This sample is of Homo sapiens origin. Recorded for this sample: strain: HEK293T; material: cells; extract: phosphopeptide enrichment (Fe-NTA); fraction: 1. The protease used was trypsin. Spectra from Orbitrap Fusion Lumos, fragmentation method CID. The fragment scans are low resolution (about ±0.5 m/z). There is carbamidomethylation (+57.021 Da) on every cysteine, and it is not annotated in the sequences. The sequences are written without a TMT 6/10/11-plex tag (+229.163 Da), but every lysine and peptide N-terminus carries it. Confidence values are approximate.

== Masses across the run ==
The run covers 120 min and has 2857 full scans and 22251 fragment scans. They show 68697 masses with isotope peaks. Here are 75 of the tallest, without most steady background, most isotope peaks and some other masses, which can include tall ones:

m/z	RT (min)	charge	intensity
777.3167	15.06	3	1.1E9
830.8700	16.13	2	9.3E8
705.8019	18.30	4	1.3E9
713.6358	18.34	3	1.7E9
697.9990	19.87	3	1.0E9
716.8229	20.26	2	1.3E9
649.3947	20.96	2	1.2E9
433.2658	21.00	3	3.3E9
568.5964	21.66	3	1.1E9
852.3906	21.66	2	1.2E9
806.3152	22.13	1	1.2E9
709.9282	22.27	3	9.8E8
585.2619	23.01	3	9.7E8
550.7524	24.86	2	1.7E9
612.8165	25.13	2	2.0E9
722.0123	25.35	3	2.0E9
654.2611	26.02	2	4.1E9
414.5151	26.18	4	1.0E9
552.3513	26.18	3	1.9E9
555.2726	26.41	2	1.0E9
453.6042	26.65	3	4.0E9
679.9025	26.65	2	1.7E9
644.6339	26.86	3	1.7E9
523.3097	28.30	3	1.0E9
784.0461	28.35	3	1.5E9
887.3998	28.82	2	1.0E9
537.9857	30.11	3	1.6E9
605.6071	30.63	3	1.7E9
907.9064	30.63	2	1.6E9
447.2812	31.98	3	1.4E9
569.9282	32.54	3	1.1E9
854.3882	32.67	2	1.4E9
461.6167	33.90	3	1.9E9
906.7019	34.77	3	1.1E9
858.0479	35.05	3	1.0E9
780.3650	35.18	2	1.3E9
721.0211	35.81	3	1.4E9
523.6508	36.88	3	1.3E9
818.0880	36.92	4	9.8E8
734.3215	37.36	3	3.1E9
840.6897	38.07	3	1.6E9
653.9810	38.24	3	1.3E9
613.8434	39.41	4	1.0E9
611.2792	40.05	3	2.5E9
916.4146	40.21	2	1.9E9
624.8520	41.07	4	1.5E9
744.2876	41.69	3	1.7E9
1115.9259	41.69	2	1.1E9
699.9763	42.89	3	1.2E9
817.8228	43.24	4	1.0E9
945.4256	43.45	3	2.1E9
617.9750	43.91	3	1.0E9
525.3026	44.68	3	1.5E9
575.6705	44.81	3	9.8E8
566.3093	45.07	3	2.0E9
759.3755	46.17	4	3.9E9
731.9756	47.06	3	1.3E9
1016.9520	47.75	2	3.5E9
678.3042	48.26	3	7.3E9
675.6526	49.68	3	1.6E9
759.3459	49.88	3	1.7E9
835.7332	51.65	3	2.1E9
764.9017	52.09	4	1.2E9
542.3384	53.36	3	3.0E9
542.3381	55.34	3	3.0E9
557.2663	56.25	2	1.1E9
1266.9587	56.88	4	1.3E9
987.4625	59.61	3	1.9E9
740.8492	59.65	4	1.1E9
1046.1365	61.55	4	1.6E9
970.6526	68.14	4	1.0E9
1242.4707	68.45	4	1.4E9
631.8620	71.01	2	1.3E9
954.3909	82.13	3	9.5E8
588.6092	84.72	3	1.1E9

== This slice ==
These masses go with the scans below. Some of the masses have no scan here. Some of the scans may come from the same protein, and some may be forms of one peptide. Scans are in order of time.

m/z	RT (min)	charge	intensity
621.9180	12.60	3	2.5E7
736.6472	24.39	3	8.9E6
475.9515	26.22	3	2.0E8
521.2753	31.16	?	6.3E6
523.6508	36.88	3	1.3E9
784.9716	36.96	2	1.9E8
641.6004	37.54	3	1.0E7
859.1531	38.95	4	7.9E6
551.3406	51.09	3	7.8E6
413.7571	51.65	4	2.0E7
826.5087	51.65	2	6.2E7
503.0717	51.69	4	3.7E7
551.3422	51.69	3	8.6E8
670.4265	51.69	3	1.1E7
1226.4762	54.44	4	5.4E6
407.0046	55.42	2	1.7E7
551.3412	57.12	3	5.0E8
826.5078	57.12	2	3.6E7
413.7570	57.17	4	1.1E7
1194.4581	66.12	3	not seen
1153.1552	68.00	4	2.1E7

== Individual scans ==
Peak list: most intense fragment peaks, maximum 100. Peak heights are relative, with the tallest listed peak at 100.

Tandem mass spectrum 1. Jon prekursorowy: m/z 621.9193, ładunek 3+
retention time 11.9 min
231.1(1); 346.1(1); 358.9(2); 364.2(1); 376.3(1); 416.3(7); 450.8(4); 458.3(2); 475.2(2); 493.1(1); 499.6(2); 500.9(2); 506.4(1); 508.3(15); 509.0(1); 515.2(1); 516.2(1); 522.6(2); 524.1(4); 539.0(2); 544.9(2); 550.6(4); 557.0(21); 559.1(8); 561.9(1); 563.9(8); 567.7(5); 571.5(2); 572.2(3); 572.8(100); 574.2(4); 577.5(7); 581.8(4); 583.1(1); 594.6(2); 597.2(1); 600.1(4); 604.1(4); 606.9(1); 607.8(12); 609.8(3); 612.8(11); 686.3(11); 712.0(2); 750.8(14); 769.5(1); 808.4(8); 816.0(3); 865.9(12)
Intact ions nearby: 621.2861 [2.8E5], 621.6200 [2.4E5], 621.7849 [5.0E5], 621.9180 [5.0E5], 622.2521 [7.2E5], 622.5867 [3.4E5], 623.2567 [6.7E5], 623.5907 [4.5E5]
Peaks accounted for:
* 416.3 = b3^2+
* 557.0 = b5^2+
* 686.3 = b7^2+
* 750.8 = b8^2+
* 808.4 = b9^2+
* 865.9 = b10^2+
* 450.8 = b4-H3PO4^2+
* 508.3 = b5-H3PO4^2+
* 572.8 = b6-H3PO4^2+
* 612.8 = b6-H2O^2+
Top hit: KEDS(+79.97)DEEEDDD - confident
Source protein: Nucleolin (NCL, P19338)

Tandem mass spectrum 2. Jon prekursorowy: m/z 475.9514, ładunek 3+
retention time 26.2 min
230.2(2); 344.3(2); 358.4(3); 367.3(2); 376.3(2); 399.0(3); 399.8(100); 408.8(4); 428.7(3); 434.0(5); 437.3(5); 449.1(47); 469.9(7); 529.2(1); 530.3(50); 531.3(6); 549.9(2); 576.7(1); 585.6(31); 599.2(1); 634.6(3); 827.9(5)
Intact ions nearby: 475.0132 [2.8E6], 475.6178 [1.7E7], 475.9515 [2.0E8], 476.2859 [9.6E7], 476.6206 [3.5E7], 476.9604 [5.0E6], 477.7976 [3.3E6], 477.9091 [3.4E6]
Peaks accounted for:
* 376.3 = y1
* 530.3 = y3
* 449.1 = b4^2+
* 399.8 = b4-H3PO4^2+
* 531.3 = y3 iso1
Top hit: KGAT(+79.97)PGK - probable
Source protein: Nucleolin (NCL, P19338)

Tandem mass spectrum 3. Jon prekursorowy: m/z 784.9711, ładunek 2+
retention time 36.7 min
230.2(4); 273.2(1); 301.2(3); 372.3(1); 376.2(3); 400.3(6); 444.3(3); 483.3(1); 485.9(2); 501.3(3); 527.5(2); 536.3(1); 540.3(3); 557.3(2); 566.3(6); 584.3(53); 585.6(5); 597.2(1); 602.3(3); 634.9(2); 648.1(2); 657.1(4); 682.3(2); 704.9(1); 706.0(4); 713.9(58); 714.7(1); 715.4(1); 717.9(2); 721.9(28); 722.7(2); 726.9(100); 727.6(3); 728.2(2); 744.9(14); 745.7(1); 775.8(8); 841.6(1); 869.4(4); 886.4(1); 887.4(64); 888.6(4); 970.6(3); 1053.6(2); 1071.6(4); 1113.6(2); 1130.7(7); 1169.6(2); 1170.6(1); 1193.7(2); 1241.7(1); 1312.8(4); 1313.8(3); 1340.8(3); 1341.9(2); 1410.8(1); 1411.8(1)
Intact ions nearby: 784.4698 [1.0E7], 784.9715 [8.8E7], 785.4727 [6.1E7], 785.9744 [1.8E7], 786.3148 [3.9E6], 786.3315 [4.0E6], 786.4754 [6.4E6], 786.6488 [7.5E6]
Peaks accounted for:
* 376.2 = y1
* 887.4 = y4
* 444.3 = y4^2+
* 301.2 = b1
* 400.3 = b2
* 501.3 = b3
* 682.3 = b4
* 1193.7 = b7
* 970.6 = y5-H3PO4
* 1071.6 = y6-H3PO4
* 584.3 = b4-H3PO4
* 775.8 = precursor-H2O^2+
* 888.6 = y4 iso1
Top hit: AVTT(+79.97)PGKK - confident
Source protein: Nucleolin (NCL, P19338)

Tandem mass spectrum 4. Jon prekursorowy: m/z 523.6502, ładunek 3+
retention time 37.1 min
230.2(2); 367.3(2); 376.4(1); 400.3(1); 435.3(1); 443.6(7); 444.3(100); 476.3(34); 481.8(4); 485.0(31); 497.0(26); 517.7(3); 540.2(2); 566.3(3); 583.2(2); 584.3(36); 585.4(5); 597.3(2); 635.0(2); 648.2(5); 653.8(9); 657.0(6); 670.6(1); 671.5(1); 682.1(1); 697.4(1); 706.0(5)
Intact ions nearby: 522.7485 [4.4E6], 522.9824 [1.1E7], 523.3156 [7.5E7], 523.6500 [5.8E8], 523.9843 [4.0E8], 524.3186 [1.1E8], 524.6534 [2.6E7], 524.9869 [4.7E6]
Peaks accounted for:
* 444.3 = y4^2+
* 635.0 = y7^2+
* 597.3 = b7^2+
* 584.3 = b4-H3PO4
* 517.7 = precursor-H2O^3+
Top hit: AVTT(+79.97)PGKK - likely; AVT(+79.97)TPGKK - unlikely
Source protein: Nucleolin (NCL, P19338)

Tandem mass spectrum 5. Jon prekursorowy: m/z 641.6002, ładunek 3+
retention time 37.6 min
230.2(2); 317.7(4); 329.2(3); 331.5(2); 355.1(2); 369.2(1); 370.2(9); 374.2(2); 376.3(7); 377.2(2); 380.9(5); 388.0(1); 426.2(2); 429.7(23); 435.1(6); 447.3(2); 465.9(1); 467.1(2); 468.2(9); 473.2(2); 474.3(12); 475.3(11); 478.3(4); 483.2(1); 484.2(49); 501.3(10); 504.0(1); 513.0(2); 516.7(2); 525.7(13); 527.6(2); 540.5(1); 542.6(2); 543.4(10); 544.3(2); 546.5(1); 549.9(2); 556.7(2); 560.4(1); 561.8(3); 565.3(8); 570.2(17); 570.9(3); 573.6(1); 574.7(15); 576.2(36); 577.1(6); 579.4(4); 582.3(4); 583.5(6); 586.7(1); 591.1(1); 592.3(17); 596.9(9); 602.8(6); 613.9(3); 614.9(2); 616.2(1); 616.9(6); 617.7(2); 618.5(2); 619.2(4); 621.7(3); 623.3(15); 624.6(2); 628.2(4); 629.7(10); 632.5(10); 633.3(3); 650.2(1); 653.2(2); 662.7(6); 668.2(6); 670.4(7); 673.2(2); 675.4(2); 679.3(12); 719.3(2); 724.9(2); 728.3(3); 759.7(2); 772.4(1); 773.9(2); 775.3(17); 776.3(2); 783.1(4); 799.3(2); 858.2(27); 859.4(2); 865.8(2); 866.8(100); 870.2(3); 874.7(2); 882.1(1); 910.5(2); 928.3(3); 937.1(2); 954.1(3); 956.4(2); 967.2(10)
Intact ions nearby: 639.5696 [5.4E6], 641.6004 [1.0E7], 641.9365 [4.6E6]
Peaks accounted for:
* 501.3 = y4
* 668.2 = y5
* 967.2 = y8
* 484.2 = y8^2+
* 574.7 = y9^2+
* 728.3 = y12^2+
* 468.2 = b2
* 565.3 = b3
* 570.2 = y5-H3PO4
* 772.4 = y7-H3PO4
* 525.7 = y9-H3PO4^2+
* 582.3 = y10-H3PO4^2+
* 679.3 = y12-H3PO4^2+
* 370.2 = b2-H3PO4
* 429.7 = b6-H3PO4^2+
* 478.3 = b7-H3PO4^2+
* 579.4 = b9-H3PO4^2+
* 662.7 = b10-H3PO4^2+
* 775.3 = b12-H3PO4^2+ or b5
Top hit: GT(+79.97)PPLT(+79.97)PSDS(+79.97)PQTR - probable
Source protein: Zinc finger CCHC domain-containing protein 8 (ZCCHC8, Q6NZY4)

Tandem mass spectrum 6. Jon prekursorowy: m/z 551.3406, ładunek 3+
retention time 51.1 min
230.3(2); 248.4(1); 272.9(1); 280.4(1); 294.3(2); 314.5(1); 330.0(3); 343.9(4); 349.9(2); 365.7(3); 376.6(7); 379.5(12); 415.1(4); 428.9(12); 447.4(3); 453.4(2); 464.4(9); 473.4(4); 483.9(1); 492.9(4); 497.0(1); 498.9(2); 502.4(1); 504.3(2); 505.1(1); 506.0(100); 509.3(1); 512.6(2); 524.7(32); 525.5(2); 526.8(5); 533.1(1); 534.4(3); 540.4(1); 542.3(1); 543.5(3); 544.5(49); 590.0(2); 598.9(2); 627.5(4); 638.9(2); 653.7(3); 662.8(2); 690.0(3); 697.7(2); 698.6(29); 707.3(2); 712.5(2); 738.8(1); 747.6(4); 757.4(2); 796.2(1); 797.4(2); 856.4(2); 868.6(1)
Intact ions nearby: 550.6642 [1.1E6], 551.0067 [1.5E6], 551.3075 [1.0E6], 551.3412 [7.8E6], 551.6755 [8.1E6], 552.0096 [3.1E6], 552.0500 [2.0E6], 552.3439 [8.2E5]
Peaks accounted for:
* 447.4 = y2
* 544.5 = y3
* 343.9 = b2^2+
* 379.5 = b3^2+
* 428.9 = b4^2+
* 464.4 = b5^2+
* 627.5 = y4-H3PO4
* 698.6 = y5-H3PO4
* 349.9 = y5-H3PO4^2+
* 506.0 = b6-H3PO4^2+
Top hit: KVAVAT(+79.97)PAK - confident
Source protein: Nucleolin (NCL, P19338)

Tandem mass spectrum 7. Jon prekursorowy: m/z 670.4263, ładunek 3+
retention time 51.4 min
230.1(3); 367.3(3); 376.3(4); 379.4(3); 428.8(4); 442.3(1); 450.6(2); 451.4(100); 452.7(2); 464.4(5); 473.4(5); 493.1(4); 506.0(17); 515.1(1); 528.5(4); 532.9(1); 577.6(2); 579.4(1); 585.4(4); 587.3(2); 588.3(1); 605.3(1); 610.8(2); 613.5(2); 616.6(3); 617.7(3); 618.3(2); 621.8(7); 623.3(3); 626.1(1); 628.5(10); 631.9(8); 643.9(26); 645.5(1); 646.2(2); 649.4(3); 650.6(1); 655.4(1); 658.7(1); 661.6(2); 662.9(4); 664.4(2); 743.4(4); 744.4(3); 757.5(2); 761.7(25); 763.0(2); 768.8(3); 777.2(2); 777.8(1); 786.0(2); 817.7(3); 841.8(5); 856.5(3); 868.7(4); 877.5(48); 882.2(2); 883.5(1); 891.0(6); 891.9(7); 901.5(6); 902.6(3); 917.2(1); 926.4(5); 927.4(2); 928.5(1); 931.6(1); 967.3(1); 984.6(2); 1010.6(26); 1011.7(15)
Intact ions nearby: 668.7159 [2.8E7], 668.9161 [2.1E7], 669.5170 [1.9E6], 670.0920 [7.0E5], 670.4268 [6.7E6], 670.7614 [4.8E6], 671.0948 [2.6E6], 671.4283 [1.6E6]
Peaks accounted for:
* 376.3 = y1
* 901.5 = y4
* 451.4 = y4^2+
* 587.3 = b1
* 856.5 = b4
* 464.4 = b5^2+
* 817.7 = b9^2+
* 528.5 = y6-H3PO4^2+
* 1010.6 = b6-H3PO4
* 506.0 = b6-H3PO4^2+
* 768.8 = b9-H3PO4^2+
* 902.6 = y4 iso1
* 1011.7 = b6-H3PO4 iso1
Top hit: KVAVAT(+79.97)PAKK - confident
Source protein: Nucleolin (NCL, P19338)

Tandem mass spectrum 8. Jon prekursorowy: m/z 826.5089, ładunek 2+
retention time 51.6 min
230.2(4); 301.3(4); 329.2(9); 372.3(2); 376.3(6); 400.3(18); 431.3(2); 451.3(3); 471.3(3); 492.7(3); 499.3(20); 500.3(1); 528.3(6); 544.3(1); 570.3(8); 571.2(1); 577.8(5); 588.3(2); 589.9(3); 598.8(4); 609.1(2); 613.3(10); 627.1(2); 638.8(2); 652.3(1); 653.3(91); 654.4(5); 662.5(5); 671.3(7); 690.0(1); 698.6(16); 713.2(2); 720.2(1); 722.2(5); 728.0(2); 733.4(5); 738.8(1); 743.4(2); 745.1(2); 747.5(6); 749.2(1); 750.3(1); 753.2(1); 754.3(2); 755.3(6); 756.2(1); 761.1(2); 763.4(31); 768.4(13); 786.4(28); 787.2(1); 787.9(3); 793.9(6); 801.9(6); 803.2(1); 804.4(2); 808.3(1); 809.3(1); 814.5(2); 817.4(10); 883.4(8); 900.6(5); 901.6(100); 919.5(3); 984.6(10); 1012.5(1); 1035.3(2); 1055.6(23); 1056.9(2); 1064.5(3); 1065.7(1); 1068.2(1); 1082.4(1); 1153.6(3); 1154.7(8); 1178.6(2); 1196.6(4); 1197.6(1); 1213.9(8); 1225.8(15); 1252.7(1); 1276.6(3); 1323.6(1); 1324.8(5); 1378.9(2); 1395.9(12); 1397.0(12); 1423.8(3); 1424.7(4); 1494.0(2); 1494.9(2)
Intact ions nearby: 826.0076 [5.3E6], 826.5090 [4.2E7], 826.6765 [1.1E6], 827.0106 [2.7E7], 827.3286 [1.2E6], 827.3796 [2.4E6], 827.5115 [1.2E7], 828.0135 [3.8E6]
Against scan 7, the neutral mass is about 357.25 Da lighter. Shared peaks include that scan's y1, y4 and y4^2+. Moved by the same mass: scan 7's b4 to 499.3 (b3 here).
Peaks accounted for:
* 376.3 = y1
* 804.4 = y3
* 901.6 = y4
* 451.3 = y4^2+
* 1153.6 = y6
* 662.5 = y8^2+
* 329.2 = b1
* 400.3 = b2
* 499.3 = b3
* 570.3 = b4
* 919.5 = b7
* 1276.6 = b8
* 786.4 = y3-H2O
* 984.6 = y5-H3PO4
* 1064.5 = y5-H2O
* 1055.6 = y6-H3PO4
* 528.3 = y6-H3PO4^2+
* 1154.7 = y7-H3PO4
* 1225.8 = y8-H3PO4
* 613.3 = y8-H3PO4^2+
* 653.3 = b5-H3PO4
* 1178.6 = b8-H3PO4
* 589.9 = b8-H3PO4^2+
* 301.3 = a1
* 471.3 = a3
* 817.4 = precursor-H2O^2+
* 500.3 = b3 iso1
* 571.2 = b4 iso1
* 654.4 = b5-H3PO4 iso1
* 787.2 = y3-H2O iso1
* 1065.7 = y5-H2O iso1
Top hit: VAVAT(+79.97)PAKK - confident
Source protein: Nucleolin (NCL, P19338)

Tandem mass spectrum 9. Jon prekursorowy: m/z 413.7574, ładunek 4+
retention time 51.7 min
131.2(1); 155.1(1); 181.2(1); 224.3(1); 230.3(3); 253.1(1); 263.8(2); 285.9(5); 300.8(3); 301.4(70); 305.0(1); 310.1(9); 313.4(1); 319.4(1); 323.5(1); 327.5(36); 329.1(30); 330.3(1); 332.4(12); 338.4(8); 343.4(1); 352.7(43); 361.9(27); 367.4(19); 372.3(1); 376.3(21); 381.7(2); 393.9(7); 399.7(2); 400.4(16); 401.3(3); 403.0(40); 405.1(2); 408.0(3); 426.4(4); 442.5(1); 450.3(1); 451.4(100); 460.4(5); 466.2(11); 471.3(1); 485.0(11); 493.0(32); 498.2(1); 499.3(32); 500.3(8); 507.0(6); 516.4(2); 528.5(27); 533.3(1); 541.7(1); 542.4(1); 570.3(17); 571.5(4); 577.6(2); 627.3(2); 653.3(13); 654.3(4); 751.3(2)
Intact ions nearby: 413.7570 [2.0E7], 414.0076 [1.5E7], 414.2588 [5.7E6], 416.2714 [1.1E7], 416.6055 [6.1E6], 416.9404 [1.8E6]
Same neutral mass as scan 8, at another charge and at about the same time. The peaks in common include that scan's b1, b2, b3, b4 and y4^2+.
Peaks accounted for:
* 403.0 = y3^2+
* 451.4 = y4^2+
* 301.4 = y4^3+
* 361.9 = y5^3+
* 577.6 = y6^2+
* 329.1 = b1
* 400.4 = b2
* 499.3 = b3
* 570.3 = b4
* 285.9 = b4^2+
* 460.4 = b7^2+
* 493.0 = y5-H3PO4^2+
* 528.5 = y6-H3PO4^2+
* 352.7 = y6-H3PO4^3+
* 327.5 = b5-H3PO4^2+
* 367.4 = y2^2+ or b5-H2O^2+
* 376.3 = y1 or b5^2+
* 653.3 = b5-H3PO4 or y8-H2O^2+
* 401.3 = b2 iso1
* 500.3 = b3 iso1
Top hit: VAVAT(+79.97)PAKK - confident
Source protein: Nucleolin (NCL, P19338)

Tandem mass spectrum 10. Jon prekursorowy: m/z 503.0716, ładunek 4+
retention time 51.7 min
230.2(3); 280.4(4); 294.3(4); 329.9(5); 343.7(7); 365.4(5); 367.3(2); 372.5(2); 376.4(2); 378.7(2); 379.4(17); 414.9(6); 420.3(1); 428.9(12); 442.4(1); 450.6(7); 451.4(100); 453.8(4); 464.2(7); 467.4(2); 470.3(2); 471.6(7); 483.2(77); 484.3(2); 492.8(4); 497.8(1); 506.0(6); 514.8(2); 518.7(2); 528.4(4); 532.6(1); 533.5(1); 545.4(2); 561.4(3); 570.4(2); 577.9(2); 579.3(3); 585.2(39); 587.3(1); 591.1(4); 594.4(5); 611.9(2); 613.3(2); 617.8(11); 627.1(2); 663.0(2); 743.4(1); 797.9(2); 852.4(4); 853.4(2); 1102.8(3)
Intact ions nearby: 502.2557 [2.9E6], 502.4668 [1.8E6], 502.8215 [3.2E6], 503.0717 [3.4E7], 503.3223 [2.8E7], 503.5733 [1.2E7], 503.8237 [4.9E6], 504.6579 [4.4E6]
Compared with scan 6, this peptide measures about 357.26 Da heavier. The peaks in common include scan 6's b2^2+, b3^2+ and b4^2+.
Peaks accounted for:
* 367.3 = y2^2+
* 451.4 = y4^2+
* 627.1 = y7^2+
* 294.3 = b1^2+
* 343.7 = b2^2+
* 379.4 = b3^2+
* 428.9 = b4^2+
* 492.8 = y5-H3PO4^2+
* 528.4 = y6-H3PO4^2+
* 617.8 = y7-H2O^2+
* 613.3 = y8-H3PO4^2+
* 506.0 = b6-H3PO4^2+
* 594.4 = b7-H2O^2+
Top hit: KVAVAT(+79.97)PAKK - confident
Source protein: Nucleolin (NCL, P19338)

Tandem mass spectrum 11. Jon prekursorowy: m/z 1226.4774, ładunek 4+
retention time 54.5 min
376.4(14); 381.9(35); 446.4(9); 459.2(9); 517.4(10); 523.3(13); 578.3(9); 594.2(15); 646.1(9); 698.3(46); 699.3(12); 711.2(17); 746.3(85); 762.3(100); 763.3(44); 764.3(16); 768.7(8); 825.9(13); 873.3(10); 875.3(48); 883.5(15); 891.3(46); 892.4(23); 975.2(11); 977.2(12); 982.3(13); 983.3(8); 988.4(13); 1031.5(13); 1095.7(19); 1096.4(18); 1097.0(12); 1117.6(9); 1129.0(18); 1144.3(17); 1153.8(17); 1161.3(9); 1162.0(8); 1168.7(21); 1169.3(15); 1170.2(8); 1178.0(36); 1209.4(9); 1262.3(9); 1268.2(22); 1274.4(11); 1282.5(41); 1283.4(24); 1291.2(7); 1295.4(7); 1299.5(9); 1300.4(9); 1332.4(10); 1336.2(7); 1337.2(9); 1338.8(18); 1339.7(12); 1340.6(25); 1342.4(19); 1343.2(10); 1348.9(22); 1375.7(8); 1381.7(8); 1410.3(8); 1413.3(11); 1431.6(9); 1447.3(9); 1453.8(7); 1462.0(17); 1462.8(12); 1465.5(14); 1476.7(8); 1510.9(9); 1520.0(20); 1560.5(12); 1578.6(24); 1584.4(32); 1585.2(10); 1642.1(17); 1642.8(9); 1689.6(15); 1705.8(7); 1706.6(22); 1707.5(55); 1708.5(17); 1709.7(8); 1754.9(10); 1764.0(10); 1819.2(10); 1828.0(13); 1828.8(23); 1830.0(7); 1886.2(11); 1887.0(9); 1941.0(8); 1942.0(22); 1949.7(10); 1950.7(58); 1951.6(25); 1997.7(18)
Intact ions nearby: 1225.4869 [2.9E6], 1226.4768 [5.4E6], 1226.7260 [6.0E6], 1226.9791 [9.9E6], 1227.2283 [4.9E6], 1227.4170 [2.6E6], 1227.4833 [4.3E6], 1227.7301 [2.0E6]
Peaks accounted for:
* 376.4 = y1
* 523.3 = y2
* 594.2 = y3
* 762.3 = y5
* 381.9 = y5^2+
* 891.3 = y6
* 446.4 = y6^2+
* 1299.5 = y20^2+
* 517.4 = b5^2+
* 768.7 = b9^2+
* 825.9 = b10^2+
* 883.5 = b11^2+
* 1031.5 = b13^2+
* 1282.5 = b17^2+
* 1462.0 = b20^2+
* 1520.0 = b21^2+
* 1584.4 = b22^2+
* 1706.6 = b24^2+
* 1764.0 = b25^2+
* 1828.0 = b26^2+
* 1886.2 = b27^2+
* 1754.9 = b25-H2O^2+
* 1819.2 = b26-H2O^2+
* 1941.0 = b28-H2O^2+
* 1997.7 = b29-H2O^2+
* 1413.3 = b20-H3PO4^2+ or y22-NH3^2+
* 763.3 = y5 iso1
* 892.4 = y6 iso1
Top hit: KEDSDEEEDDDS(+79.97)EEDEEDDEDEDEDEDEIEPAAM(+15.99)K - confident
Source protein: Nucleolin (NCL, P19338)

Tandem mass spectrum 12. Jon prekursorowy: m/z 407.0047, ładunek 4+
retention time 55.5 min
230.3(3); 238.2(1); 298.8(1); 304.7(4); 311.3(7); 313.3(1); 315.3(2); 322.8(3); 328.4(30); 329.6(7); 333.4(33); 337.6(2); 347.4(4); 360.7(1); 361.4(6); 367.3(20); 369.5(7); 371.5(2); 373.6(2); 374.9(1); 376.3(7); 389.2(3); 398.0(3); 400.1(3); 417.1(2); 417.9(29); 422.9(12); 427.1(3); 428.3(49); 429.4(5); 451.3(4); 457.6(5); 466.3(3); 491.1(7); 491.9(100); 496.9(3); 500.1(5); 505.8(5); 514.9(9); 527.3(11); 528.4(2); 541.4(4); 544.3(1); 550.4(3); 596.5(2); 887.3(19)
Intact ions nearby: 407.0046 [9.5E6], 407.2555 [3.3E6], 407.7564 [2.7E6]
Peaks accounted for:
* 376.3 = y1
* 417.9 = y3^2+
* 466.3 = y4^2+
* 428.3 = b2
* 527.3 = b3
* 596.5 = b4-H3PO4
* 398.0 = b6-H3PO4^2+
* 429.4 = b2 iso1
* 528.4 = b3 iso1
Top hit: VVVS(+79.97)PTKK - confident
Source protein: Nucleolin (NCL, P19338)

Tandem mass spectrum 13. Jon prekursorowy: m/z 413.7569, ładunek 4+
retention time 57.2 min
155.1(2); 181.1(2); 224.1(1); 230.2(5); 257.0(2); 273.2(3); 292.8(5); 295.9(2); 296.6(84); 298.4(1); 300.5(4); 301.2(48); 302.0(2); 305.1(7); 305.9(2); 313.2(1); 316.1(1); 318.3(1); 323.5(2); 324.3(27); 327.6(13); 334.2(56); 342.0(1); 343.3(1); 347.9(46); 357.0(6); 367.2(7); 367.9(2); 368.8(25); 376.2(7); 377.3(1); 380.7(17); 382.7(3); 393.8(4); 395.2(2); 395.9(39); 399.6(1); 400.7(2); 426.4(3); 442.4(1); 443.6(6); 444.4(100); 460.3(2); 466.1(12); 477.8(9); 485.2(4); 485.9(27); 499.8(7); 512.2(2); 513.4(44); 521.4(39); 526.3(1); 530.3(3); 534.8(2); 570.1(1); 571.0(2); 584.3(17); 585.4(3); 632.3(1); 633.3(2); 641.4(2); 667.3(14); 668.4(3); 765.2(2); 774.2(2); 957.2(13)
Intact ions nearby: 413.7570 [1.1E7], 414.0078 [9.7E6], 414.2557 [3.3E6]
Peaks accounted for:
* 376.2 = y1
* 367.2 = y2^2+
* 395.9 = y3^2+
* 444.4 = y4^2+
* 296.6 = y4^3+
* 357.0 = y5^3+
* 380.7 = y6^3+
* 301.2 = b1
* 513.4 = b3
* 584.3 = b4
* 292.8 = b4^2+
* 460.3 = b7^2+
* 485.9 = y5-H3PO4^2+
* 324.3 = y5-H3PO4^3+
* 521.4 = y6-H3PO4^2+
* 334.2 = b5-H3PO4^2+
* 382.7 = b6-H3PO4^2+
* 273.2 = a1
* 485.2 = a3
* 667.3 = b5-H3PO4 or y8-H2O^2+
* 377.3 = y1 iso1
* 585.4 = b4 iso1
Top hit: ALVAT(+79.97)PGKK - confident
Source protein: Nucleolin (NCL, P19338)

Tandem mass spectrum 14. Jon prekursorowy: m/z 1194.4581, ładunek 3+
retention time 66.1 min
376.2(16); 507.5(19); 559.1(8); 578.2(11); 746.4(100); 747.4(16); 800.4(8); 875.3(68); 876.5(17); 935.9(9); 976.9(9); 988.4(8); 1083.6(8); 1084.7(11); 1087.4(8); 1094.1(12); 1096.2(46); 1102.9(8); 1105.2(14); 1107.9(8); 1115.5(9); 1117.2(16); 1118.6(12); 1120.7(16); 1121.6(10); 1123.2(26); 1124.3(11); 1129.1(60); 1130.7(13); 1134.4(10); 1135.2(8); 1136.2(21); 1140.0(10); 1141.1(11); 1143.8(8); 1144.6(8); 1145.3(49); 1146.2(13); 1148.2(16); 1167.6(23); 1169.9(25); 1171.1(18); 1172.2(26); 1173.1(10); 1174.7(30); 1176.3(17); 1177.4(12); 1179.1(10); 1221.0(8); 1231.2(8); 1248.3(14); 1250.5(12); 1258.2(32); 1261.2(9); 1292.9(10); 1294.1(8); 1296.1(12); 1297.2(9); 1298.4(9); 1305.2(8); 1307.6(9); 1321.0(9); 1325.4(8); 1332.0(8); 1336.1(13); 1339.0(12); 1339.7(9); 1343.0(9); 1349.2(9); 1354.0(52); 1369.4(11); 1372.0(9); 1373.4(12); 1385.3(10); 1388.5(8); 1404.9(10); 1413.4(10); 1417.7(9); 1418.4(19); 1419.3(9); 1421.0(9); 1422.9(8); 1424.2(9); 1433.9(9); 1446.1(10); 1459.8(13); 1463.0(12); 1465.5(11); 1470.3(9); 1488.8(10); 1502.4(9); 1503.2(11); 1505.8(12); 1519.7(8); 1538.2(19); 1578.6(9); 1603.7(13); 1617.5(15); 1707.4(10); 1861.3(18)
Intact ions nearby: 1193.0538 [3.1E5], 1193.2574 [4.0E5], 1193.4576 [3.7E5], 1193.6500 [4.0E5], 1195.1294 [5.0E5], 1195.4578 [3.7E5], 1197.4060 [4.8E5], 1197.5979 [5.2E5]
Peaks accounted for:
* 376.2 = y1
* 578.2 = y3
* 746.4 = y5
* 875.3 = y6
* 988.4 = y7
* 1117.2 = y8
* 559.1 = y8^2+
* 1105.2 = y17^2+
* 1349.2 = y21^2+
* 1413.4 = y22^2+
* 1129.1 = b7
* 1258.2 = b8
* 1373.4 = b9
* 1617.5 = b11
* 1861.3 = b13
* 1354.0 = b20^2+
* 1502.4 = b23^2+
* 1538.2 = b24^2+
* 1603.7 = b25^2+
* 1470.3 = b10-H2O
* 1248.3 = b19-H3PO4^2+
* 1369.4 = b21-H3PO4^2+
* 1488.8 = b24-H3PO4^2+
* 1096.2 = y17-H2O^2+ or y17-NH3^2+
* 747.4 = y5 iso1
* 876.5 = y6 iso1
Top hit: DDS(+79.97)EEDEEDDEDEDEDEDEIEPAAMK - confident
Source protein: Nucleolin (NCL, P19338)

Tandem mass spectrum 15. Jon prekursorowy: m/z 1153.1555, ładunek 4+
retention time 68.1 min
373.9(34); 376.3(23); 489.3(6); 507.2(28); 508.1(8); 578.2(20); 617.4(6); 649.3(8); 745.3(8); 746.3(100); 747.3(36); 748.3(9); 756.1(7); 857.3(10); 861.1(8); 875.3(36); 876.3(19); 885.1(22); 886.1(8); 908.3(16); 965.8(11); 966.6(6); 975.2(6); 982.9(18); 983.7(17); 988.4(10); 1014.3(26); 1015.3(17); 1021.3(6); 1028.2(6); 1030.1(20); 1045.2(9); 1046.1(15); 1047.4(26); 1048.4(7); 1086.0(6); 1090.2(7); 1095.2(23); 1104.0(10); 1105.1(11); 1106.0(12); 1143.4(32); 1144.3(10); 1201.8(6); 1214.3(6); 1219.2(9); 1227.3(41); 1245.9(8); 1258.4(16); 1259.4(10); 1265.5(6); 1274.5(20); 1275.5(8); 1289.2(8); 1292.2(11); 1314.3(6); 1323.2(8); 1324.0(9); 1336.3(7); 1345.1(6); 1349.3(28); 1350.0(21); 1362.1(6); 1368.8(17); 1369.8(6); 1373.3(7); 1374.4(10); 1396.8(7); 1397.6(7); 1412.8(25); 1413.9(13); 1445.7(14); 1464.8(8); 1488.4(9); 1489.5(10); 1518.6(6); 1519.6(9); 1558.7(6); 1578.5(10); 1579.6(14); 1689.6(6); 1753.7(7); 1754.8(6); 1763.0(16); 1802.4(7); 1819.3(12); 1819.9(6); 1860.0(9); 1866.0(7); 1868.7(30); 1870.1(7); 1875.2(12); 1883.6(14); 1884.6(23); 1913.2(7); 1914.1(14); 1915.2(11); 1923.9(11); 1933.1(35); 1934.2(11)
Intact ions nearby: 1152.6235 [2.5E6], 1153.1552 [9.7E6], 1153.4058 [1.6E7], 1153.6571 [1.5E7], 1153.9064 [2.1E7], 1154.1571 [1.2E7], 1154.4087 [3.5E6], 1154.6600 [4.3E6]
Compared with scan 14, the neutral mass is about 1028.24 Da heavier. Recurring here: that scan's y1, y3, y5, y6, y7, y17^2+ and y21^2+.
Peaks accounted for:
* 376.3 = y1
* 507.2 = y2
* 578.2 = y3
* 649.3 = y4
* 746.3 = y5
* 373.9 = y5^2+
* 875.3 = y6
* 988.4 = y7
* 861.1 = y13^2+
* 982.9 = y15^2+
* 1047.4 = y16^2+
* 1105.1 = y17^2+
* 1227.3 = y19^2+
* 1349.3 = y21^2+
* 756.1 = b4
* 885.1 = b5
* 1014.3 = b6
* 1143.4 = b7
* 1258.4 = b8
* 1373.3 = b9
* 1488.4 = b10
* 1323.2 = b19^2+
* 1445.7 = b21^2+
* 1689.6 = b25^2+
* 489.3 = y2-H2O
* 1045.2 = b7-H3PO4
* 1274.5 = b19-H3PO4^2+
* 1314.3 = b19-H2O^2+
* 1518.6 = b23-H3PO4^2+
* 1763.0 = b27-H3PO4^2+
* 1802.4 = b27-H2O^2+
* 1819.3 = b28-H3PO4^2+
* 1883.6 = b29-H3PO4^2+
* 857.3 = y6-H2O or a5
* 508.1 = y2 iso1
* 747.3 = y5 iso1
* 876.3 = y6 iso1
* 886.1 = b5 iso1
* 1015.3 = b6 iso1
* 1144.3 = b7 iso1
* 1259.4 = b8 iso1
* 1489.5 = b10 iso1
Top hit: EDS(+79.97)DEEEDDDS(+79.97)EEDEEDDEDEDEDEDEIEPAAMK - confident
Source protein: Nucleolin (NCL, P19338)

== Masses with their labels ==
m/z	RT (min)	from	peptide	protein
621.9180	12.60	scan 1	KEDS(+79.97)DEEEDDD	NCL
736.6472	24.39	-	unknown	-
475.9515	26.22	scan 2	KGAT(+79.97)PGK	NCL
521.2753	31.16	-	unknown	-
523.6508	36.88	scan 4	AVTT(+79.97)PGKK (site uncertain)	NCL
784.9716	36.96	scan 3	AVTT(+79.97)PGKK	NCL
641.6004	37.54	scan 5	GT(+79.97)PPLT(+79.97)PSDS(+79.97)PQTR	ZCCHC8
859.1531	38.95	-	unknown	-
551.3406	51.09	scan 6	KVAVAT(+79.97)PAK	NCL
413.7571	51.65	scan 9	VAVAT(+79.97)PAKK	NCL
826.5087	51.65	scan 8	VAVAT(+79.97)PAKK	NCL
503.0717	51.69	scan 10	KVAVAT(+79.97)PAKK	NCL
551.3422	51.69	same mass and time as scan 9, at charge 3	VAVAT(+79.97)PAKK	NCL
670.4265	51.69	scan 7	KVAVAT(+79.97)PAKK	NCL
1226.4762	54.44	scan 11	KEDSDEEEDDDS(+79.97)EEDEEDDEDEDEDEDEIEPAAM(+15.99)K	NCL
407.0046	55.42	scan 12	VVVS(+79.97)PTKK	NCL
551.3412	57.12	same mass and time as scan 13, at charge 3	ALVAT(+79.97)PGKK	NCL
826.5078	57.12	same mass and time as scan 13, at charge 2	ALVAT(+79.97)PGKK	NCL
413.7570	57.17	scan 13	ALVAT(+79.97)PGKK	NCL
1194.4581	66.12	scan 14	DDS(+79.97)EEDEEDDEDEDEDEDEIEPAAMK	NCL
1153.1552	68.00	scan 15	EDS(+79.97)DEEEDDDS(+79.97)EEDEEDDEDEDEDEDEIEPAAMK	NCL

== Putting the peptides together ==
- Scans 1, 2, 3, 4, 6, 7, 8, 9, 10, 11, 12, 13, 14 and 15: 11 peptides of Nucleolin (NCL, P19338). These scans cover residues 64-80, 103-125 and 142-176 of its 710 residues.